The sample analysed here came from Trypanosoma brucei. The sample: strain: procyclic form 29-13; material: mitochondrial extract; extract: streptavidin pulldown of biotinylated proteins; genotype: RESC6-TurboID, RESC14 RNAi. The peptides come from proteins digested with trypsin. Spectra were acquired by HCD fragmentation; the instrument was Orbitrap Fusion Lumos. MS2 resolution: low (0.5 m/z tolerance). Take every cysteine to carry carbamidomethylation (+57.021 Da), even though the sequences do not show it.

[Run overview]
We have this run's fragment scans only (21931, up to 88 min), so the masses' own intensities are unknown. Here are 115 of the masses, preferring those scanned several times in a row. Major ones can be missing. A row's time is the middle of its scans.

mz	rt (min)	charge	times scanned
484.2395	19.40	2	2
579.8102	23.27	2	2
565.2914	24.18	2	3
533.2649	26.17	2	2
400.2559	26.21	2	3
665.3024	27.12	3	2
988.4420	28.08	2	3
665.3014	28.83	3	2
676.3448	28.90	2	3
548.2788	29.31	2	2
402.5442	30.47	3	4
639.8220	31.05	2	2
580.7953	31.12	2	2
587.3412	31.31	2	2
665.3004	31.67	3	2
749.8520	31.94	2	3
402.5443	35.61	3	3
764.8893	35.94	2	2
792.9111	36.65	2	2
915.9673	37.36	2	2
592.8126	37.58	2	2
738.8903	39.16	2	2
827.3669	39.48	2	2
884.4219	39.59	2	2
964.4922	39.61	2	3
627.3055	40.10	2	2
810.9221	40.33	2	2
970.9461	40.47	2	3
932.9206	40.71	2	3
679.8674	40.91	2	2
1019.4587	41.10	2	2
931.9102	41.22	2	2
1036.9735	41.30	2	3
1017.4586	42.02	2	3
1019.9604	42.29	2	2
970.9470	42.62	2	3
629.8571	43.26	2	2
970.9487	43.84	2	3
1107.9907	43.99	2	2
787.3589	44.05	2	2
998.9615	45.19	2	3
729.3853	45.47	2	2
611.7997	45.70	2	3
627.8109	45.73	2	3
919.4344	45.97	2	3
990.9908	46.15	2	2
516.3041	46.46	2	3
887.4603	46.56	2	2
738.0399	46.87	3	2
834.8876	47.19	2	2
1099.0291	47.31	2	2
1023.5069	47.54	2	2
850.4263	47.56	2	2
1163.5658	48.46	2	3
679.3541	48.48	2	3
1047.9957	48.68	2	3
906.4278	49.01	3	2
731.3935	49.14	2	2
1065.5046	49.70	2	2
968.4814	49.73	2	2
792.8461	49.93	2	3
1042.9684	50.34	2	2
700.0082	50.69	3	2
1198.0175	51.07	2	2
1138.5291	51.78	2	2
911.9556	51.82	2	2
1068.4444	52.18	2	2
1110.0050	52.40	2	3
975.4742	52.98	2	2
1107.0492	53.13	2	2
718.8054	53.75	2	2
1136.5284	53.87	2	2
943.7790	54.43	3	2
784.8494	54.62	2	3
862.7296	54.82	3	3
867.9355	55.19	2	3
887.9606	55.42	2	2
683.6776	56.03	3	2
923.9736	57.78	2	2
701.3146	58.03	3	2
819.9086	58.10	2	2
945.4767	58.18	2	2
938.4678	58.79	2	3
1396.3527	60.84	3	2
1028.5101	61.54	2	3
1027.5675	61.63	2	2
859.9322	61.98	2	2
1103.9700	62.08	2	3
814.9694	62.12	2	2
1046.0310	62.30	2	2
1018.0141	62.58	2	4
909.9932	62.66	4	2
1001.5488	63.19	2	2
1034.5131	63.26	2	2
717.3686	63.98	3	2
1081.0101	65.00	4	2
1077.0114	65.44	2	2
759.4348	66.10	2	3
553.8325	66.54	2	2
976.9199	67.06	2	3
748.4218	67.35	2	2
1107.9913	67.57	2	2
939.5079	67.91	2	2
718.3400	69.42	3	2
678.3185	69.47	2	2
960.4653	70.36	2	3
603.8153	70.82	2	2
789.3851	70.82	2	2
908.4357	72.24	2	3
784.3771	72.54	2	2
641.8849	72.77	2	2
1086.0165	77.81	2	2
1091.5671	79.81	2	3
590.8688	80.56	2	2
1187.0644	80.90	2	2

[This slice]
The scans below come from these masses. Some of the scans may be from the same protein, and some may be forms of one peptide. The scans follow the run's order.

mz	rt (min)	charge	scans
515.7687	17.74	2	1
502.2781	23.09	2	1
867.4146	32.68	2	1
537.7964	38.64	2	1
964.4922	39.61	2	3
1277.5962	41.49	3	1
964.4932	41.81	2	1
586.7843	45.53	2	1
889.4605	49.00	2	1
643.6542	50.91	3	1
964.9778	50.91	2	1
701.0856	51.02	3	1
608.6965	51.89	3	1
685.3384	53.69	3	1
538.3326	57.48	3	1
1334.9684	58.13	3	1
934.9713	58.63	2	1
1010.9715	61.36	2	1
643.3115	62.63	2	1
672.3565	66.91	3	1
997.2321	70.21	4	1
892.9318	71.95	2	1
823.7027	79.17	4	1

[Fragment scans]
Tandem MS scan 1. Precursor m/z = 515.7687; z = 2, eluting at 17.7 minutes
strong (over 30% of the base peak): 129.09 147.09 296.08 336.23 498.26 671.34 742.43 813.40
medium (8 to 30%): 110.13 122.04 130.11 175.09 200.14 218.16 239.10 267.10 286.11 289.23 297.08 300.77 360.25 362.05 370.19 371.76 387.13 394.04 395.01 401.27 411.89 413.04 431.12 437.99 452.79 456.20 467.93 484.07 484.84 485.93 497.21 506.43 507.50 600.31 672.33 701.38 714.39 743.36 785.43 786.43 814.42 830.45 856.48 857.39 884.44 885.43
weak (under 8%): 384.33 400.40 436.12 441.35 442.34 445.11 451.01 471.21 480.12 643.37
Proposed sequence: RDDAAAAAAAK (0.99)
From: 60S ribosomal protein L19, putative (Tb07.27E10.210, Q57ZI7)
Peaks accounted for: a1 (129.09), b8 (742.43), y1 (147.09), b7 (671.34), b9 (813.40), b7++ (336.23), y2 (218.16), b6 (600.31), a9 (785.43), y10-H2O or a10 (856.48), b10 (884.44), y3 (289.23), b8 isotope (743.36), b3 (387.13), a8 (714.39), b7 isotope (672.33), b9 isotope (814.42), b10 isotope (885.43), y4 (360.25), b3-NH3 (370.19), y2-H2O (200.14), b4-NH3 (441.35), a7 (643.37)

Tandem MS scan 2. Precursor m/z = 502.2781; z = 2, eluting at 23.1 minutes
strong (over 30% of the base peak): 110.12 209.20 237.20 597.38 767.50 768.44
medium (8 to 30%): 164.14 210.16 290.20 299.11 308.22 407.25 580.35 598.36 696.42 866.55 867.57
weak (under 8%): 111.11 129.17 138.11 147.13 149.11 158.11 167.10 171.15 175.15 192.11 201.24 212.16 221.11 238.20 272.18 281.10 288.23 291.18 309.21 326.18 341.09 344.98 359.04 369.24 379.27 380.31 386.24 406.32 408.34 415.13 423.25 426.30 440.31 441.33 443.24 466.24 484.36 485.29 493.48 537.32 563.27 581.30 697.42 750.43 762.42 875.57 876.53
Proposed sequence: HVAVPGGPNR (0.99)
From: Acetyl-CoA carboxylase, putative (Tb08.10K10.720, Q57YR7)
Peaks accounted for: y8 (767.50), a2 (209.20), y6 (597.38), b2 (237.20), y8 isotope (768.44), y9 (866.55), b3-H2O (290.20), b3 (308.22), y6 isotope (598.36), y6-NH3 (580.35), y7 (696.42), y9 isotope (867.57), y6++ (299.11), b4 (407.25), y1 (175.15), a4 (379.27), y6-NH3 isotope (581.30), y1-NH3 (158.11), b4 isotope (408.34), y3-NH3 (369.24), y4-NH3 (426.30), y8-NH3 (750.43), y4 (443.24), y3 (386.24), y2-NH3 (272.18)

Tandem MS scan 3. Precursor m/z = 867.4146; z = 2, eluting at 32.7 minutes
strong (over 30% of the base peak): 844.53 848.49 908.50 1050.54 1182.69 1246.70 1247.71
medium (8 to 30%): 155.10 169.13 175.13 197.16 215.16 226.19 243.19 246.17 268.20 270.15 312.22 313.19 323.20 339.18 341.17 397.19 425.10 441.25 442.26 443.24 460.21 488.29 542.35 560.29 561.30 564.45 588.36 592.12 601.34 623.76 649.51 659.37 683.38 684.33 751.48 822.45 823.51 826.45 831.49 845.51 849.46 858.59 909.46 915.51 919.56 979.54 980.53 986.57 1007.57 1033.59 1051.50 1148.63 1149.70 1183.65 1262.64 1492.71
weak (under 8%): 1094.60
Proposed sequence: FDGPAPVAAPQSM[Oxidation]NSTK (0.90)
From: LysM domain-containing protein (Tb05.45E22.300, Q57Z45)
Peaks accounted for: y8 (908.50), y12 (1246.70), y10 (1050.54), y12 isotope (1247.71), y9 (979.54), b11-H2O or y10-NH3 (1033.59), y8 isotope (909.46), y13++ (659.37), a5 (460.21), b5 (488.29), y6 (683.38), y9 isotope (980.53), b9 (826.45), precursor-H2O++ (858.59)

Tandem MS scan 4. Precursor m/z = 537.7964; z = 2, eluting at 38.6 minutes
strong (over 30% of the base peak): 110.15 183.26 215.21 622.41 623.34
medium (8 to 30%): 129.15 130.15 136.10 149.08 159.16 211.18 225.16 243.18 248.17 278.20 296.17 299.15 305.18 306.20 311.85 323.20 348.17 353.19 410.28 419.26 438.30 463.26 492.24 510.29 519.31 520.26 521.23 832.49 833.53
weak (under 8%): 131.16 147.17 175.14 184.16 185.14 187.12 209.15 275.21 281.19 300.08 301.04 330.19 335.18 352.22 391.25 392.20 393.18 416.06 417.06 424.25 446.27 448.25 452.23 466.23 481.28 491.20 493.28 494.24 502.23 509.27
Proposed sequence: LEPIPSYAGK (0.98)
From: LysM domain-containing protein (Tb05.45E22.300, Q57Z45)
Peaks accounted for: y6 (622.41), a2 (215.21), y6 isotope (623.34), y8 (832.49), b2 (243.18), y1-NH3 (130.15), b2-H2O (225.16), y6++ (311.85), y1-H2O (129.15), y8 isotope (833.53), imm(Y) (136.10), y4 (438.30), y3 (275.21), y9++ (481.28), y2-NH3 (187.12), y1 (147.17)

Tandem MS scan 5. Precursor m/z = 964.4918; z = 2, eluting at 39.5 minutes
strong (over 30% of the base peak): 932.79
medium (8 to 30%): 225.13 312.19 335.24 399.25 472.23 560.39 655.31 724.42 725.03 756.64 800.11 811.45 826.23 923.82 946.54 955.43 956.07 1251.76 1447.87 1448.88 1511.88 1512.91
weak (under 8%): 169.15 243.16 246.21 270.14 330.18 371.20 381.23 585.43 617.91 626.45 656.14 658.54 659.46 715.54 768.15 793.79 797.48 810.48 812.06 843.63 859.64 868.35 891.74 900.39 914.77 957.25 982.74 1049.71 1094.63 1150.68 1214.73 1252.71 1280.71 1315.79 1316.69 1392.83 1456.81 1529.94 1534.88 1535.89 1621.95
Proposed sequence: [Acetyl]-SLSSPVTTM[Oxidation]RPQLHGMK (0.99)
From: Acetyl-CoA carboxylase, putative (Tb08.10K10.720, Q57YR7)
Peaks accounted for: b3-H2O (312.19), b4-H2O (399.25), b2-H2O (225.13), y3 (335.24), y13++ (756.64), y13 (1511.88), y4 (472.23), y13 isotope (1512.91), y14++ (800.11), b15++ (826.23), precursor-H2O++ (955.43), y7 (810.48), b2 (243.16), b3 (330.18), b13 (1456.81), y15++ (843.63), y10 (1214.73), y11++ (658.54), b8-H2O (797.48)

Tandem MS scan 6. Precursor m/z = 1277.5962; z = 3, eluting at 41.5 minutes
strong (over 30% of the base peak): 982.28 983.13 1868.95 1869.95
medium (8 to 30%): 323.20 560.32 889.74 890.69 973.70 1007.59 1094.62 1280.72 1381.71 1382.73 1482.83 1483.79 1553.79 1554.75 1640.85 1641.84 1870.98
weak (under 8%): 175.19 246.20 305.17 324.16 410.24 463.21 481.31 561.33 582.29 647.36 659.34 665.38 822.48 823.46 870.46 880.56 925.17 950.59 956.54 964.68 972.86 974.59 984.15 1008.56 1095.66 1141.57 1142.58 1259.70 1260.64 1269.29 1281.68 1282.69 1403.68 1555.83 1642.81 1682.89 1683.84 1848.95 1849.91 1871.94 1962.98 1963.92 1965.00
Proposed sequence: no confident match

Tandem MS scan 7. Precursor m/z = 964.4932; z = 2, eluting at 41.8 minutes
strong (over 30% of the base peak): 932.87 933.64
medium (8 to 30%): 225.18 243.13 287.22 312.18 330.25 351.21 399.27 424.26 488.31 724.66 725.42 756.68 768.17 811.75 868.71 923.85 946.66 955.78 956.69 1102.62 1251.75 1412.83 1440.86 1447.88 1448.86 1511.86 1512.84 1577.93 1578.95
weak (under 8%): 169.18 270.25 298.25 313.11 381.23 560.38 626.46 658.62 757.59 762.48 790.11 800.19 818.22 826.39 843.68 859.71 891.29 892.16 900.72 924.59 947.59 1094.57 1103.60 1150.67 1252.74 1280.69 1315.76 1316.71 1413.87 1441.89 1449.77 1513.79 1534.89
The same precursor as scan 5, but 2 min later. A modification may sit on another residue here, which would move the fragments between the two sites. Recurring here: that scan's b2, b3, y11++, y13, y13++, y14++ and y15++.
Proposed sequence: [Acetyl]-SLSSPVTTMRPQLHGM[Oxidation]K (0.99)
From: Acetyl-CoA carboxylase, putative (Tb08.10K10.720, Q57YR7)
Peaks accounted for: b3-H2O (312.18), b2-H2O (225.18), y13++ (756.68), b4-H2O (399.27), y13 (1511.86), y3 (351.21), y13 isotope (1512.84), precursor-H2O++ (955.78), b14 (1577.93), b9 (946.66), b3 (330.25), b14 isotope (1578.95), b13 (1440.86), b2 (243.13), y4 (488.31), b10 (1102.62), a13 (1412.83), b13 isotope (1441.89), y7 (826.39), y11 (1315.76), y14++ (800.19), y15++ (843.68), y11 isotope (1316.71), b9 isotope (947.59), b10 isotope (1103.60), y11++ (658.62)

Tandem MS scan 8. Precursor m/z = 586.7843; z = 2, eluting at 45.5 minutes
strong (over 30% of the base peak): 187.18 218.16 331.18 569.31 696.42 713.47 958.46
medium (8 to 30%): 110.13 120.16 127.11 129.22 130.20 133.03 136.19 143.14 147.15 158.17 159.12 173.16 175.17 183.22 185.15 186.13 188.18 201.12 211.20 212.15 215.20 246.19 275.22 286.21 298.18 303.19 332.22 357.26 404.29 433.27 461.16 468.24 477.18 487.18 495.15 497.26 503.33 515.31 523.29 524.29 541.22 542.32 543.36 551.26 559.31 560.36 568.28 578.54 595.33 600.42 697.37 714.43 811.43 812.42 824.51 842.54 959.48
Proposed sequence: TLFDTAYADR (0.99)
From: Fatty acyl CoA syntetase 1 (Tb09.160.2770, Q38FC0)
Peaks accounted for: a2 (187.18), y8 (958.46), y6 (696.42), y8 isotope (959.48), b2 (215.20), y1 (175.17), y7 (811.43), y4 (524.29), imm(F) (120.16), y5 (595.33), imm(Y) (136.19), y6 isotope (697.37), y1-NH3 (158.17), y5++ (298.18), b4 (477.18)

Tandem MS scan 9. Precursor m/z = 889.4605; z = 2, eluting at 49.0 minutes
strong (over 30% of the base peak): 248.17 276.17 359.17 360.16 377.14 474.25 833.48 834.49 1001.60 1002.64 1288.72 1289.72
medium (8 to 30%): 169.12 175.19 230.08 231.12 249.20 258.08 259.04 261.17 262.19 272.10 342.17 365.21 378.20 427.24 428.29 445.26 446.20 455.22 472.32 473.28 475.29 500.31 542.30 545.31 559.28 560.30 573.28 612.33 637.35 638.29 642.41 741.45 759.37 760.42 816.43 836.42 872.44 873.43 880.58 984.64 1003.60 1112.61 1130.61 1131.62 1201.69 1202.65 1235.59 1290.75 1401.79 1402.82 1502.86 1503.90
Proposed sequence: QFTISAEPAPVYNVNK (0.99)
From: LysM domain-containing protein (Tb05.45E22.300, Q57Z45)
Peaks accounted for: y9 (1001.60), y9 isotope (1002.64), y7 (833.48), y12 (1288.72), b3-H2O (359.17), b2 (276.17), y4 (474.25), b3 (377.14), a2 (248.17), y12 isotope (1289.72), y7 isotope (834.49), y5 (637.35), y11 (1201.69), b4-H2O (472.32), y2 (261.17), b7-H2O (759.37), y13 (1401.79), y3-H2O (342.17), y11 isotope (1202.65), b2-NH3 (259.04), y10 (1130.61), y13 isotope (1402.82), y5 isotope (638.29), y7-NH3 or y15-H2O++ (816.43), b5-H2O (559.28), y14 (1502.86), precursor-H2O++ (880.58), b2-H2O (258.08), b3 isotope (378.20), y4 isotope (475.29), y10-H2O (1112.61)

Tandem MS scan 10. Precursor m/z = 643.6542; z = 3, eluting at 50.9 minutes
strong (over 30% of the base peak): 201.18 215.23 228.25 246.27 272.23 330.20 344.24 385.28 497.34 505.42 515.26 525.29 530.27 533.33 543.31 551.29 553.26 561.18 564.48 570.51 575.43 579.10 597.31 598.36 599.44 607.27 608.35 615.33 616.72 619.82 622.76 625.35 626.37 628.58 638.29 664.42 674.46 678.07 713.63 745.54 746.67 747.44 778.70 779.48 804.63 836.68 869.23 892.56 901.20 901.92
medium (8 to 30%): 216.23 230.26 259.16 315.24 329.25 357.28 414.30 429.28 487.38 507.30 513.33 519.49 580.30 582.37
Proposed sequence: KEDVRDM[Oxidation]FFAVAEEVK (0.99)
From: Acetyl-CoA carboxylase, putative (Tb08.10K10.720, Q57YR7)
Peaks accounted for: y15++ (901.20), y2 (246.27), b10++ or b5 (628.58), b11++ (678.07), y14++ (836.68), y7 (745.54), b12++ (713.63), y5 (575.43), y6 (674.46), y8 (892.56), y3-H2O (357.28), b8++ (519.49), a2 (230.26), y4-NH3 (487.38)

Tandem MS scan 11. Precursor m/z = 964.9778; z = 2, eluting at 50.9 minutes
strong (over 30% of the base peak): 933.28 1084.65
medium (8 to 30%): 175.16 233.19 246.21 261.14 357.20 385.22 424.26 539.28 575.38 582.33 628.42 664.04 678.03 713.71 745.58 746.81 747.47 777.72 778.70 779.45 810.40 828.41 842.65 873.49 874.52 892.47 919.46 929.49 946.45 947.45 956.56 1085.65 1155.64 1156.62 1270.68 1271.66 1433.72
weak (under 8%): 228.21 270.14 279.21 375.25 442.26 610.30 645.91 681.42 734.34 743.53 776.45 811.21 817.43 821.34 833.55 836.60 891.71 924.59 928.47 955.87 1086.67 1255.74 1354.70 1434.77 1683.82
Same neutral mass as scan 10, in a different charge state and at about the same time. The peaks in common include that scan's b11++, b12++, y2, y5, y7, y8 and y14++.
Proposed sequence: KEDVRDM[Oxidation]FFAVAEEVK (0.99)
From: Acetyl-CoA carboxylase, putative (Tb08.10K10.720, Q57YR7)
Peaks accounted for: b7-NH3 (873.49), b14++ (842.65), y2 (246.21), b5 (628.42), b11++ (678.03), y8 (892.47), b12++ (713.71), y5 (575.38), y7 (745.58), y3-H2O (357.20), b14 (1683.82), b5-H2O (610.30), y3 (375.25), b11 (1354.70), y2-H2O (228.21), b6 (743.53), y14++ (836.60), b10 (1255.74)

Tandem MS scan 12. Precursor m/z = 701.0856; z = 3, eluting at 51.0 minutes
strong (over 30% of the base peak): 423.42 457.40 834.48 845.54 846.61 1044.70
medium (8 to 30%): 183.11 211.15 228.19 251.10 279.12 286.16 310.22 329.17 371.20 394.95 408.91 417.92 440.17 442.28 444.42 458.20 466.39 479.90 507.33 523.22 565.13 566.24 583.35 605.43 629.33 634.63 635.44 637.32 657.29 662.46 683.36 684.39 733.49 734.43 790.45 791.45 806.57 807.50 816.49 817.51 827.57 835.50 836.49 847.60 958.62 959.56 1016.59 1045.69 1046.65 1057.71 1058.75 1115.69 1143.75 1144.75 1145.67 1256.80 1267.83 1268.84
Proposed sequence: RLTSFGATPLVLPLKTTSAK (0.99)
From: LysM domain-containing protein (Tb05.45E22.300, Q57Z45)
Peaks accounted for: y8 (845.54), b8 (834.48), y8 isotope (846.61), y12+++ or y8++ (423.42), b10 (1044.70), y13+++ (457.40), b8 isotope (835.50), b7 (733.49), b10 isotope (1045.69), y9 (958.62), b8-H2O (816.49), b11 (1143.75), y6 (635.44), y12++ (634.63), y9 isotope (959.56), y10 (1057.71), b11 isotope (1144.75), y5 (507.33), y9++ (479.90), b8++ (417.92), b9++ (466.39), y10 isotope (1058.75), b6 (662.46), b7 isotope (734.43), y12 (1267.83), b12 (1256.80), b5 (605.43), b3 (371.20), y8-H2O (827.57)

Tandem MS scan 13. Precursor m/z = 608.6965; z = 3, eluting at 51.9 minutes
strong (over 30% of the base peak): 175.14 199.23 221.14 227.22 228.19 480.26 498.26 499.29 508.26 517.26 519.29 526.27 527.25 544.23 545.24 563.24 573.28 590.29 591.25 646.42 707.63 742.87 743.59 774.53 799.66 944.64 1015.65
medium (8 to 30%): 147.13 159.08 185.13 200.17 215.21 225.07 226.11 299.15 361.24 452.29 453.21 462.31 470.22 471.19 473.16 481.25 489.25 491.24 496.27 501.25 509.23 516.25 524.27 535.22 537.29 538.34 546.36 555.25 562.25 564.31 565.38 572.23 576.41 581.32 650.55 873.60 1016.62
Proposed sequence: LLIANNGLAAVKGIDSVR (0.99)
From: Acetyl-CoA carboxylase, putative (Tb08.10K10.720, Q57YR7)
Peaks accounted for: a2 (199.23), b2 (227.22), b12++ (590.29), y14++ (707.63), y16++ (799.66), y10++ (508.26), y10 (1015.65), y15++ (742.87), y6 (646.42), b11++ (526.27), y7 (774.53), y9 (944.64), y1 (175.14), y10 isotope (1016.62), y3 (361.24), y9++ (473.16), y13++ (650.55), y8 (873.60)

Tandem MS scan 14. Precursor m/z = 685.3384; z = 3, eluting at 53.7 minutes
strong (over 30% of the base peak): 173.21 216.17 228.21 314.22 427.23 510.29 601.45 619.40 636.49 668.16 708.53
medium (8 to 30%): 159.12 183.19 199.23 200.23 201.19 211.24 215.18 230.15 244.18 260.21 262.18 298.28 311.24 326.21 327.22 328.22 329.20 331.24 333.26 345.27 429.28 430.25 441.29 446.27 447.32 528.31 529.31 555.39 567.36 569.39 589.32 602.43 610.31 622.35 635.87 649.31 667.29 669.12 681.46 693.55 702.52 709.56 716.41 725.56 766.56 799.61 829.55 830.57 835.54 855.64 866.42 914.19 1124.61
Proposed sequence: TNEFIDPIDDKFPM[Oxidation]SIR (0.99)
From: LysM domain-containing protein (Tb05.45E22.300, Q57Z45)
Peaks accounted for: y11++ (668.16), b2 (216.17), y5 (619.40), b3++ (173.21), y12++ (725.56), b3 (345.27), b3-NH3 (328.22), b2-NH3 (199.23), y6 (766.56), y14++ (855.64), y9 (1124.61)

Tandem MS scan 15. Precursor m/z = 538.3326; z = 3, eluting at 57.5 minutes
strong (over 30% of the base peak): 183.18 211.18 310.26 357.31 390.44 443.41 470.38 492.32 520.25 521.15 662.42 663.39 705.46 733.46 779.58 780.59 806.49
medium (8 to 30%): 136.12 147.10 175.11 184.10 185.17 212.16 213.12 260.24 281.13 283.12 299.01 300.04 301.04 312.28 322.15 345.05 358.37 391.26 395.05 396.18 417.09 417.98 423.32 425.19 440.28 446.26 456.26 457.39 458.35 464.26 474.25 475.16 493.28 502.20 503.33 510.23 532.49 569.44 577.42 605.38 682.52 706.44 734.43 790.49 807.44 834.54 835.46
Relative to scan 12, the neutral mass is about 488.26 Da lighter. The peaks in common include scan 12's b5, b6, b7 and b8. Shifted by that mass: scan 12's y6 to 147.10 (y1 here), y8 to 357.31 (y3 here), y9 to 470.38 (y4 here), y10 to 569.44 (y5 here), y12 to 779.58 (y7 here).
Proposed sequence: RLTSFGATPLVLPLK (0.99)
From: LysM domain-containing protein (Tb05.45E22.300, Q57Z45)
Peaks accounted for: y3 (357.31), b7 (733.46), b6 (662.42), y7 (779.58), y7++ (390.44), y4 (470.38), y7 isotope (780.59), b6 isotope (663.39), b8 (834.54), b7 isotope (734.43), y1 (147.10), y5 (569.44), y6 (682.52), b5 (605.38), y3 isotope (358.37), b4-H2O (440.28), a5 (577.42), b8 isotope (835.46), precursor-H2O+++ (532.49), y2 (260.24)

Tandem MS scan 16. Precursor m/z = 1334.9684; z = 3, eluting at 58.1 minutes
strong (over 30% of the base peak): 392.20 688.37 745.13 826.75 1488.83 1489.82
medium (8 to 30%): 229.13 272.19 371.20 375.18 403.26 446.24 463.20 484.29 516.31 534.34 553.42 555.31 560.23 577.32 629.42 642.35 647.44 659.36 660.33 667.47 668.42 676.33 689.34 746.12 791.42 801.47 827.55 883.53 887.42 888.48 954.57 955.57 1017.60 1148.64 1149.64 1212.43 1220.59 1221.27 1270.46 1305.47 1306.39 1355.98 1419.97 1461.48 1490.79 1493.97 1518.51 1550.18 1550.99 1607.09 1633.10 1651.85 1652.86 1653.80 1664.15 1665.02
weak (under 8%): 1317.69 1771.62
Proposed sequence: NNYANVDIIM[Oxidation]QTAVQNSCN[Deamidated]AIYPGWGHASENPALPR (0.30) / NNYANVDIIM[Oxidation]QTAVQN[Deamidated]SCNAIYPGWGHASENPALPR (0.30) / NNYANVDIIM[Oxidation]QTAVQ[Deamidated]NSCNAIYPGWGHASENPALPR (0.15)
The doubt is over which residue is modified.
From: Acetyl-CoA carboxylase, putative (Tb08.10K10.720, Q57YR7), if the peptide is right
Peaks accounted for (top candidate): y14++ (745.13), y14 (1488.83), y14 isotope (1489.82), b3 (392.20), y15++ (826.75), b2 (229.13), y2 (272.19), y15 (1651.85), y15 isotope (1652.86), y11 (1148.64), b6-NH3 (659.36), y8 (883.53), b6 (676.33), y5 (553.42), y27++ (1493.97), y6 (667.47), y9 (954.57), y23++ (1270.46), b4 (463.20), b5-NH3 (560.23), b3-NH3 (375.18), y11 isotope (1149.64), b9 (1017.60), y28++ (1550.18), b5 (577.32), b7 (791.42), b8-NH3 (887.42), y29++ (1607.09), y9 isotope (955.57), y22++ (1220.59), b4-NH3 (446.24), y12-NH3 (1317.69)

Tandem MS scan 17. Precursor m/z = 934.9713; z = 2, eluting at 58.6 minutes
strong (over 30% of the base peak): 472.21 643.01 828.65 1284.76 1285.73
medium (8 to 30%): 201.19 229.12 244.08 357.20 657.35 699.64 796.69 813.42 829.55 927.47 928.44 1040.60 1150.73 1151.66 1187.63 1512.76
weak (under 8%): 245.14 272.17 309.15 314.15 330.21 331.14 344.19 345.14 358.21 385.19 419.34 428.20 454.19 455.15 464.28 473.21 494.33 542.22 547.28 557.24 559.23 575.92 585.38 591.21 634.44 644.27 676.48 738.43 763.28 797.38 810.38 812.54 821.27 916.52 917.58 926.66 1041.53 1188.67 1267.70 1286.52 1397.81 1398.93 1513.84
Proposed sequence: DLQDLPFINHEQFPR (0.99)
From: LysM domain-containing protein (Tb05.45E22.300, Q57Z45)
Peaks accounted for: y10 (1284.76), y10 isotope (1285.73), b4 (472.21), y10++ (643.01), y7 (927.47), y11++ (699.64), a2 (201.19), b3 (357.20), y8 (1040.60), y9 (1187.63), y6 (813.42), y12 (1512.76), b2 (229.12), y7 isotope (928.44), y4 (547.28), y2 (272.17), y11 (1397.81), y5 (676.48), b5 (585.38), b4-NH3 (455.15), y12 isotope (1513.84), b4-H2O (454.19), y8 isotope (1041.53), y3 (419.34), y7++ (464.28), b4 isotope (473.21), y10-NH3 (1267.70), a5 (557.24), y11 isotope (1398.93), b3 isotope (358.21), y9 isotope (1188.67)

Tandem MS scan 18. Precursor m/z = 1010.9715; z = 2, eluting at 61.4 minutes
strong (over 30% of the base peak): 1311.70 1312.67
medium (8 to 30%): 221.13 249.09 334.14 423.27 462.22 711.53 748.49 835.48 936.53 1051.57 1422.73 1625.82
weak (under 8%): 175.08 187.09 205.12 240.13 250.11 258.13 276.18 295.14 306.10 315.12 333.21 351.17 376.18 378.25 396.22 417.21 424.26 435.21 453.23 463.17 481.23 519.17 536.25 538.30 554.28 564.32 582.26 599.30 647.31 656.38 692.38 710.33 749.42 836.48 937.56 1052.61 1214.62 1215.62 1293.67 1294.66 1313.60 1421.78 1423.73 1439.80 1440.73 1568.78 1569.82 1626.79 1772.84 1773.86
Proposed sequence: TFFGEQPYDTSPIDFTR (0.99)
From: Acetyl-CoA carboxylase, putative (Tb08.10K10.720, Q57YR7)
Peaks accounted for: y11 (1311.70), y11 isotope (1312.67), a2 (221.13), y8 (936.53), b2 (249.09), y6 (748.49), y3 (423.27), y9 (1051.57), y12-NH3 (1422.73), y14 (1625.82), y12-H2O++ (711.53), y7 (835.48), y10 (1214.62), y8 isotope (937.56), b5-H2O (564.32), y12-NH3 isotope (1423.73), y12 (1439.80), y14 isotope (1626.79), b5 (582.26), b6-H2O (692.38), y4 (538.30), b3 (396.22), y6 isotope (749.42), y11-H2O (1293.67), y11++ (656.38), b4 (453.23), y10 isotope (1215.62), y7 isotope (836.48), y12 isotope (1440.73), y2-H2O (258.13), y9 isotope (1052.61), y13 (1568.78), b6 (710.33), b4-H2O (435.21), y12-H2O (1421.78), y15 (1772.84), a5 (554.28), y1 (175.08), b3-H2O (378.25), y13 isotope (1569.82), y2 (276.18), y3 isotope (424.26), y15 isotope (1773.86)

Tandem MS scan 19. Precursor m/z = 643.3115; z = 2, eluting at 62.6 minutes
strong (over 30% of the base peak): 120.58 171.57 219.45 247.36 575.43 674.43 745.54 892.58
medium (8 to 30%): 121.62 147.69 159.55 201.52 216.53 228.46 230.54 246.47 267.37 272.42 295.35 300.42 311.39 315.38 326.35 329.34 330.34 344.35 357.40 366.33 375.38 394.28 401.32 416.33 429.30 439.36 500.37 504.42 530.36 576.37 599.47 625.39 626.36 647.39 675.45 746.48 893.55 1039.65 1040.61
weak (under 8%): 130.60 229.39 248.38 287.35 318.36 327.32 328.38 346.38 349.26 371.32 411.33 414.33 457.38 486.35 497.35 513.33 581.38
Against scan 10, the neutral mass is about 643.33 Da lighter. The peaks in common include scan 10's y5, y6, y7 and y8.
Proposed sequence: DMFFAVAEEVK (0.99)
From: Acetyl-CoA carboxylase, putative (Tb08.10K10.720, Q57YR7)
Peaks accounted for: b2 (247.36), y7 (745.54), y8 (892.58), y5 (575.43), y6 (674.43), y7 isotope (746.48), b3 (394.28), y9 (1039.65), y4 (504.42), a3 (366.33), y3 (375.38), y6 isotope (675.45), y3-H2O (357.40), y5 isotope (576.37), a4 (513.33), y4-H2O (486.35)

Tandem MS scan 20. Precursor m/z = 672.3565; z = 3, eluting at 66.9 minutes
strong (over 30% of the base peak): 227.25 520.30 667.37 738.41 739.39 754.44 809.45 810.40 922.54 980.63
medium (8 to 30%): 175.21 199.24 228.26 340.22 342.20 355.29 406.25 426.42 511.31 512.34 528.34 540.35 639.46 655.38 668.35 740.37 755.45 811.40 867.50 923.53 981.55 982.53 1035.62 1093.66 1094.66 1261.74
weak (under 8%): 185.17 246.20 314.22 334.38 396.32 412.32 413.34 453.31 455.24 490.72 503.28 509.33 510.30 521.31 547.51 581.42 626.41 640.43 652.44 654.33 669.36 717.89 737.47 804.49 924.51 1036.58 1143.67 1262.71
Proposed sequence: LLQGGAVDPELLAAFNCAR (0.90)
From: LysM domain-containing protein (Tb05.45E22.300, Q57Z45)
Peaks accounted for: y7 (809.45), y6 (738.41), y5 (667.37), b10 (980.63), y7 isotope (810.40), b8 (754.44), y6 isotope (739.39), y8 (922.54), b2 (227.25), y4 (520.30), a2 (199.24), b10 isotope (981.55), y5 isotope (668.35), b11 (1093.66), y8 isotope (923.53), b8 isotope (755.45), b7 (639.46), b11 isotope (1094.66), y1 (175.21), y9 (1035.62), b6 (540.35), b3 (355.29), y3 (406.25), y11 (1261.74), b9++ (426.42), b11++ (547.51), y4 isotope (521.31), b4 (412.32), y5++ (334.38), y4-NH3 (503.28), y11 isotope (1262.71), b7 isotope (640.43), y9 isotope (1036.58), y2 (246.20), b8-NH3 (737.47)

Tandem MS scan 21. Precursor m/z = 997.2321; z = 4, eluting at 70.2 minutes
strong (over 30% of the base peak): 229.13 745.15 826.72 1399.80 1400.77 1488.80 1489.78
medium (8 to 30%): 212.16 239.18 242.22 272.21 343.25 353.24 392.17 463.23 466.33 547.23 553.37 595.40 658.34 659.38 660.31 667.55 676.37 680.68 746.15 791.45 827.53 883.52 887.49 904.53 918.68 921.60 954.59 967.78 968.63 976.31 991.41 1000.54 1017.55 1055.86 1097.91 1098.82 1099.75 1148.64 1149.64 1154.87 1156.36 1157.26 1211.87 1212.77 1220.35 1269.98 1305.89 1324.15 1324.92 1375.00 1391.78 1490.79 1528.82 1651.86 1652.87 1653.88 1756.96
Proposed sequence: NNYANVDIIMQTAVQNSCNAIYPGWGHASENPALPR (0.90)
From: Acetyl-CoA carboxylase, putative (Tb08.10K10.720, Q57YR7)
Peaks accounted for: y14++ (745.15), y14 (1488.80), y14 isotope (1489.78), y15++ (826.72), b2 (229.13), y8 (883.52), y11 or b10 (1148.64), y21++ (1156.36), y15 isotope (1652.87), b3 (392.17), y2 (272.21), y15 (1651.86), b6-NH3 (659.38), b8 (904.53), y22++ (1220.35), b8-NH3 (887.49), b6 (676.37), b9 (1017.55), b2-NH3 (212.16), y5 (553.37), y23++ (1269.98), b6-H2O (658.34), y9 (954.59), y17++ (918.68), y19++ (1055.86), y6 (667.55), b9-NH3 (1000.54), b7 (791.45), b4 (463.23), y13 (1391.78), b32-H2O++ (1756.96)

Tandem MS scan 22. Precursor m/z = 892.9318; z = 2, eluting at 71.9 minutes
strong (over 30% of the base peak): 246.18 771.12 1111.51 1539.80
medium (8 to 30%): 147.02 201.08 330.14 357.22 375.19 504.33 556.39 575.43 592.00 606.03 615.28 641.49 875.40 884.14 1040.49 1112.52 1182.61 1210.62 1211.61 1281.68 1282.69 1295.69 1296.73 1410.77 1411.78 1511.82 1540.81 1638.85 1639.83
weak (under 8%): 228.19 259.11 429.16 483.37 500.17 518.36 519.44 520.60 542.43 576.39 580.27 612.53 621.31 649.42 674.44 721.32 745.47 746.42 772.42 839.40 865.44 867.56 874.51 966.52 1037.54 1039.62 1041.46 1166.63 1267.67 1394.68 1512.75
Relative to scan 19, the neutral mass is about 499.24 Da heavier. Shared peaks include that scan's y3, y4, y5, y6, y7 and y9.
Proposed sequence: EDVRDMFFAVAEEVK (0.99)
From: Acetyl-CoA carboxylase, putative (Tb08.10K10.720, Q57YR7)
Peaks accounted for: y13++ (771.12), b9 (1111.51), b13 (1539.80), y2 (246.18), b9++ (556.39), y1 (147.02), b10 (1210.62), y13 (1540.81), b9 isotope (1112.52), y5 (575.43), b12 (1410.77), b10++ (606.03), b11 (1281.68), precursor-H2O++ (884.14), b8 (1040.49), b12 isotope (1411.78), y3-H2O (357.22), a10 (1182.61), y4 (504.33), b10 isotope (1211.61), b11++ (641.49), y3 (375.19), b14 isotope (1639.83), b14 (1638.85), b7-H2O (875.40), b5 (615.28), b11 isotope (1282.69), a7 (865.44), y7 (745.47), b4 (500.17), y8-H2O (874.51), y2-H2O (228.19), y6 (674.44), b8 isotope (1041.46), y9 (1039.62), y12++ (721.32), b4-NH3 (483.37), y5 isotope (576.39), y11-H2O (1267.67)

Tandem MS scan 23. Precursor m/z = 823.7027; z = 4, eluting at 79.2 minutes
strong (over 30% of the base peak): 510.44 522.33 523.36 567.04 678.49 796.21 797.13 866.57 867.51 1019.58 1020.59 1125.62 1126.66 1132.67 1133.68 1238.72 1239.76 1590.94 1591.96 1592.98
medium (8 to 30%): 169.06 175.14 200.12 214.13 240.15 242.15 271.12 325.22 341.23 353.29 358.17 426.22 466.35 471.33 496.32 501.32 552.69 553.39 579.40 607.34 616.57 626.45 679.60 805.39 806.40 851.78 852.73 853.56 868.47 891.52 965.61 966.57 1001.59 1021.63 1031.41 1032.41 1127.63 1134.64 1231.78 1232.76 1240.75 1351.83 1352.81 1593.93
Proposed sequence: IQVEHPVSELVSGVNLPAALLCVGMGVPLHR (0.99)
From: Acetyl-CoA carboxylase, putative (Tb08.10K10.720, Q57YR7)
Peaks accounted for: y15++ (796.21), y4 (522.33), b10 (1132.67), y8 (866.57), y10 (1125.62), b9 (1019.58), y15 (1590.94), b10 isotope (1133.68), y15 isotope (1591.96), b9++ (510.44), b10++ (567.04), y11 (1238.72), b9 isotope (1020.59), y10 isotope (1126.66), y8 isotope (867.51), y11 isotope (1239.76), y4 isotope (523.36), y6 (678.49), y9 (965.61), b5 (607.34), b2 (242.15), b11 (1231.78), y12 (1351.83), y20++ (1031.41), y9 isotope (966.57), y16++ (852.73), y1 (175.14), b16++ (851.78), a2 (214.13), y12 isotope (1352.81), b9-H2O (1001.59), a5 (579.40), b11++ (616.57), b3 (341.23)

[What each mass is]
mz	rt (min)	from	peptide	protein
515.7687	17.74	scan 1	RDDAAAAAAAK	Tb07.27E10.210
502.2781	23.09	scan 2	HVAVPGGPNR	Tb08.10K10.720
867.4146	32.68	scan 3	FDGPAPVAAPQSM[Oxidation]NSTK	Tb05.45E22.300
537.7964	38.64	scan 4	LEPIPSYAGK	Tb05.45E22.300
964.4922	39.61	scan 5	[Acetyl]-SLSSPVTTM[Oxidation]RPQLHGMK	Tb08.10K10.720
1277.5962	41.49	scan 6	not assigned	-
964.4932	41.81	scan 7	[Acetyl]-SLSSPVTTMRPQLHGM[Oxidation]K	Tb08.10K10.720
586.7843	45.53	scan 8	TLFDTAYADR	Fatty acyl CoA syntetase 1 (Q38FC0)
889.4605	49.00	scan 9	QFTISAEPAPVYNVNK	Tb05.45E22.300
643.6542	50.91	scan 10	KEDVRDM[Oxidation]FFAVAEEVK	Tb08.10K10.720
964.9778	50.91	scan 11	KEDVRDM[Oxidation]FFAVAEEVK	Tb08.10K10.720
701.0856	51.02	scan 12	RLTSFGATPLVLPLKTTSAK	Tb05.45E22.300
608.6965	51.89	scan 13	LLIANNGLAAVKGIDSVR	Tb08.10K10.720
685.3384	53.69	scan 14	TNEFIDPIDDKFPM[Oxidation]SIR	Tb05.45E22.300
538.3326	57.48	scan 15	RLTSFGATPLVLPLK	Tb05.45E22.300
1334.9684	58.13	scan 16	NNYANVDIIM[Oxidation]QTAVQNSCN[Deamidated]AIYPGWGHASENPALPR (only a guess)	Tb08.10K10.720, if the peptide is right
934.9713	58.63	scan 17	DLQDLPFINHEQFPR	Tb05.45E22.300
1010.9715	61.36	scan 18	TFFGEQPYDTSPIDFTR	Tb08.10K10.720
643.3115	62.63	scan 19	DMFFAVAEEVK	Tb08.10K10.720
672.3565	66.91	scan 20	LLQGGAVDPELLAAFNCAR	Tb05.45E22.300
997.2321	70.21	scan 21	NNYANVDIIMQTAVQNSCNAIYPGWGHASENPALPR	Tb08.10K10.720
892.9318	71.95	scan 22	EDVRDMFFAVAEEVK	Tb08.10K10.720
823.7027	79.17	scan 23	IQVEHPVSELVSGVNLPAALLCVGMGVPLHR	Tb08.10K10.720

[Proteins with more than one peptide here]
- Scans 2, 5, 7, 10, 11, 13, 18, 19, 21, 22 and 23: 9 peptides of Acetyl-CoA carboxylase, putative (Tb08.10K10.720, Q57YR7). These scans cover residues 2-18, 33-50, 87-132, 234-249, 350-380 and 386-402 of its 2181 residues. Scan 16 may belong here too.
- Scans 3, 4, 9, 12, 14, 15, 17 and 20: 8 peptides of LysM domain-containing protein (Tb05.45E22.300, Q57Z45). These scans cover residues 24-57, 189-198, 286-304, 528-547, 741-756 and 796-810 of its 817 residues.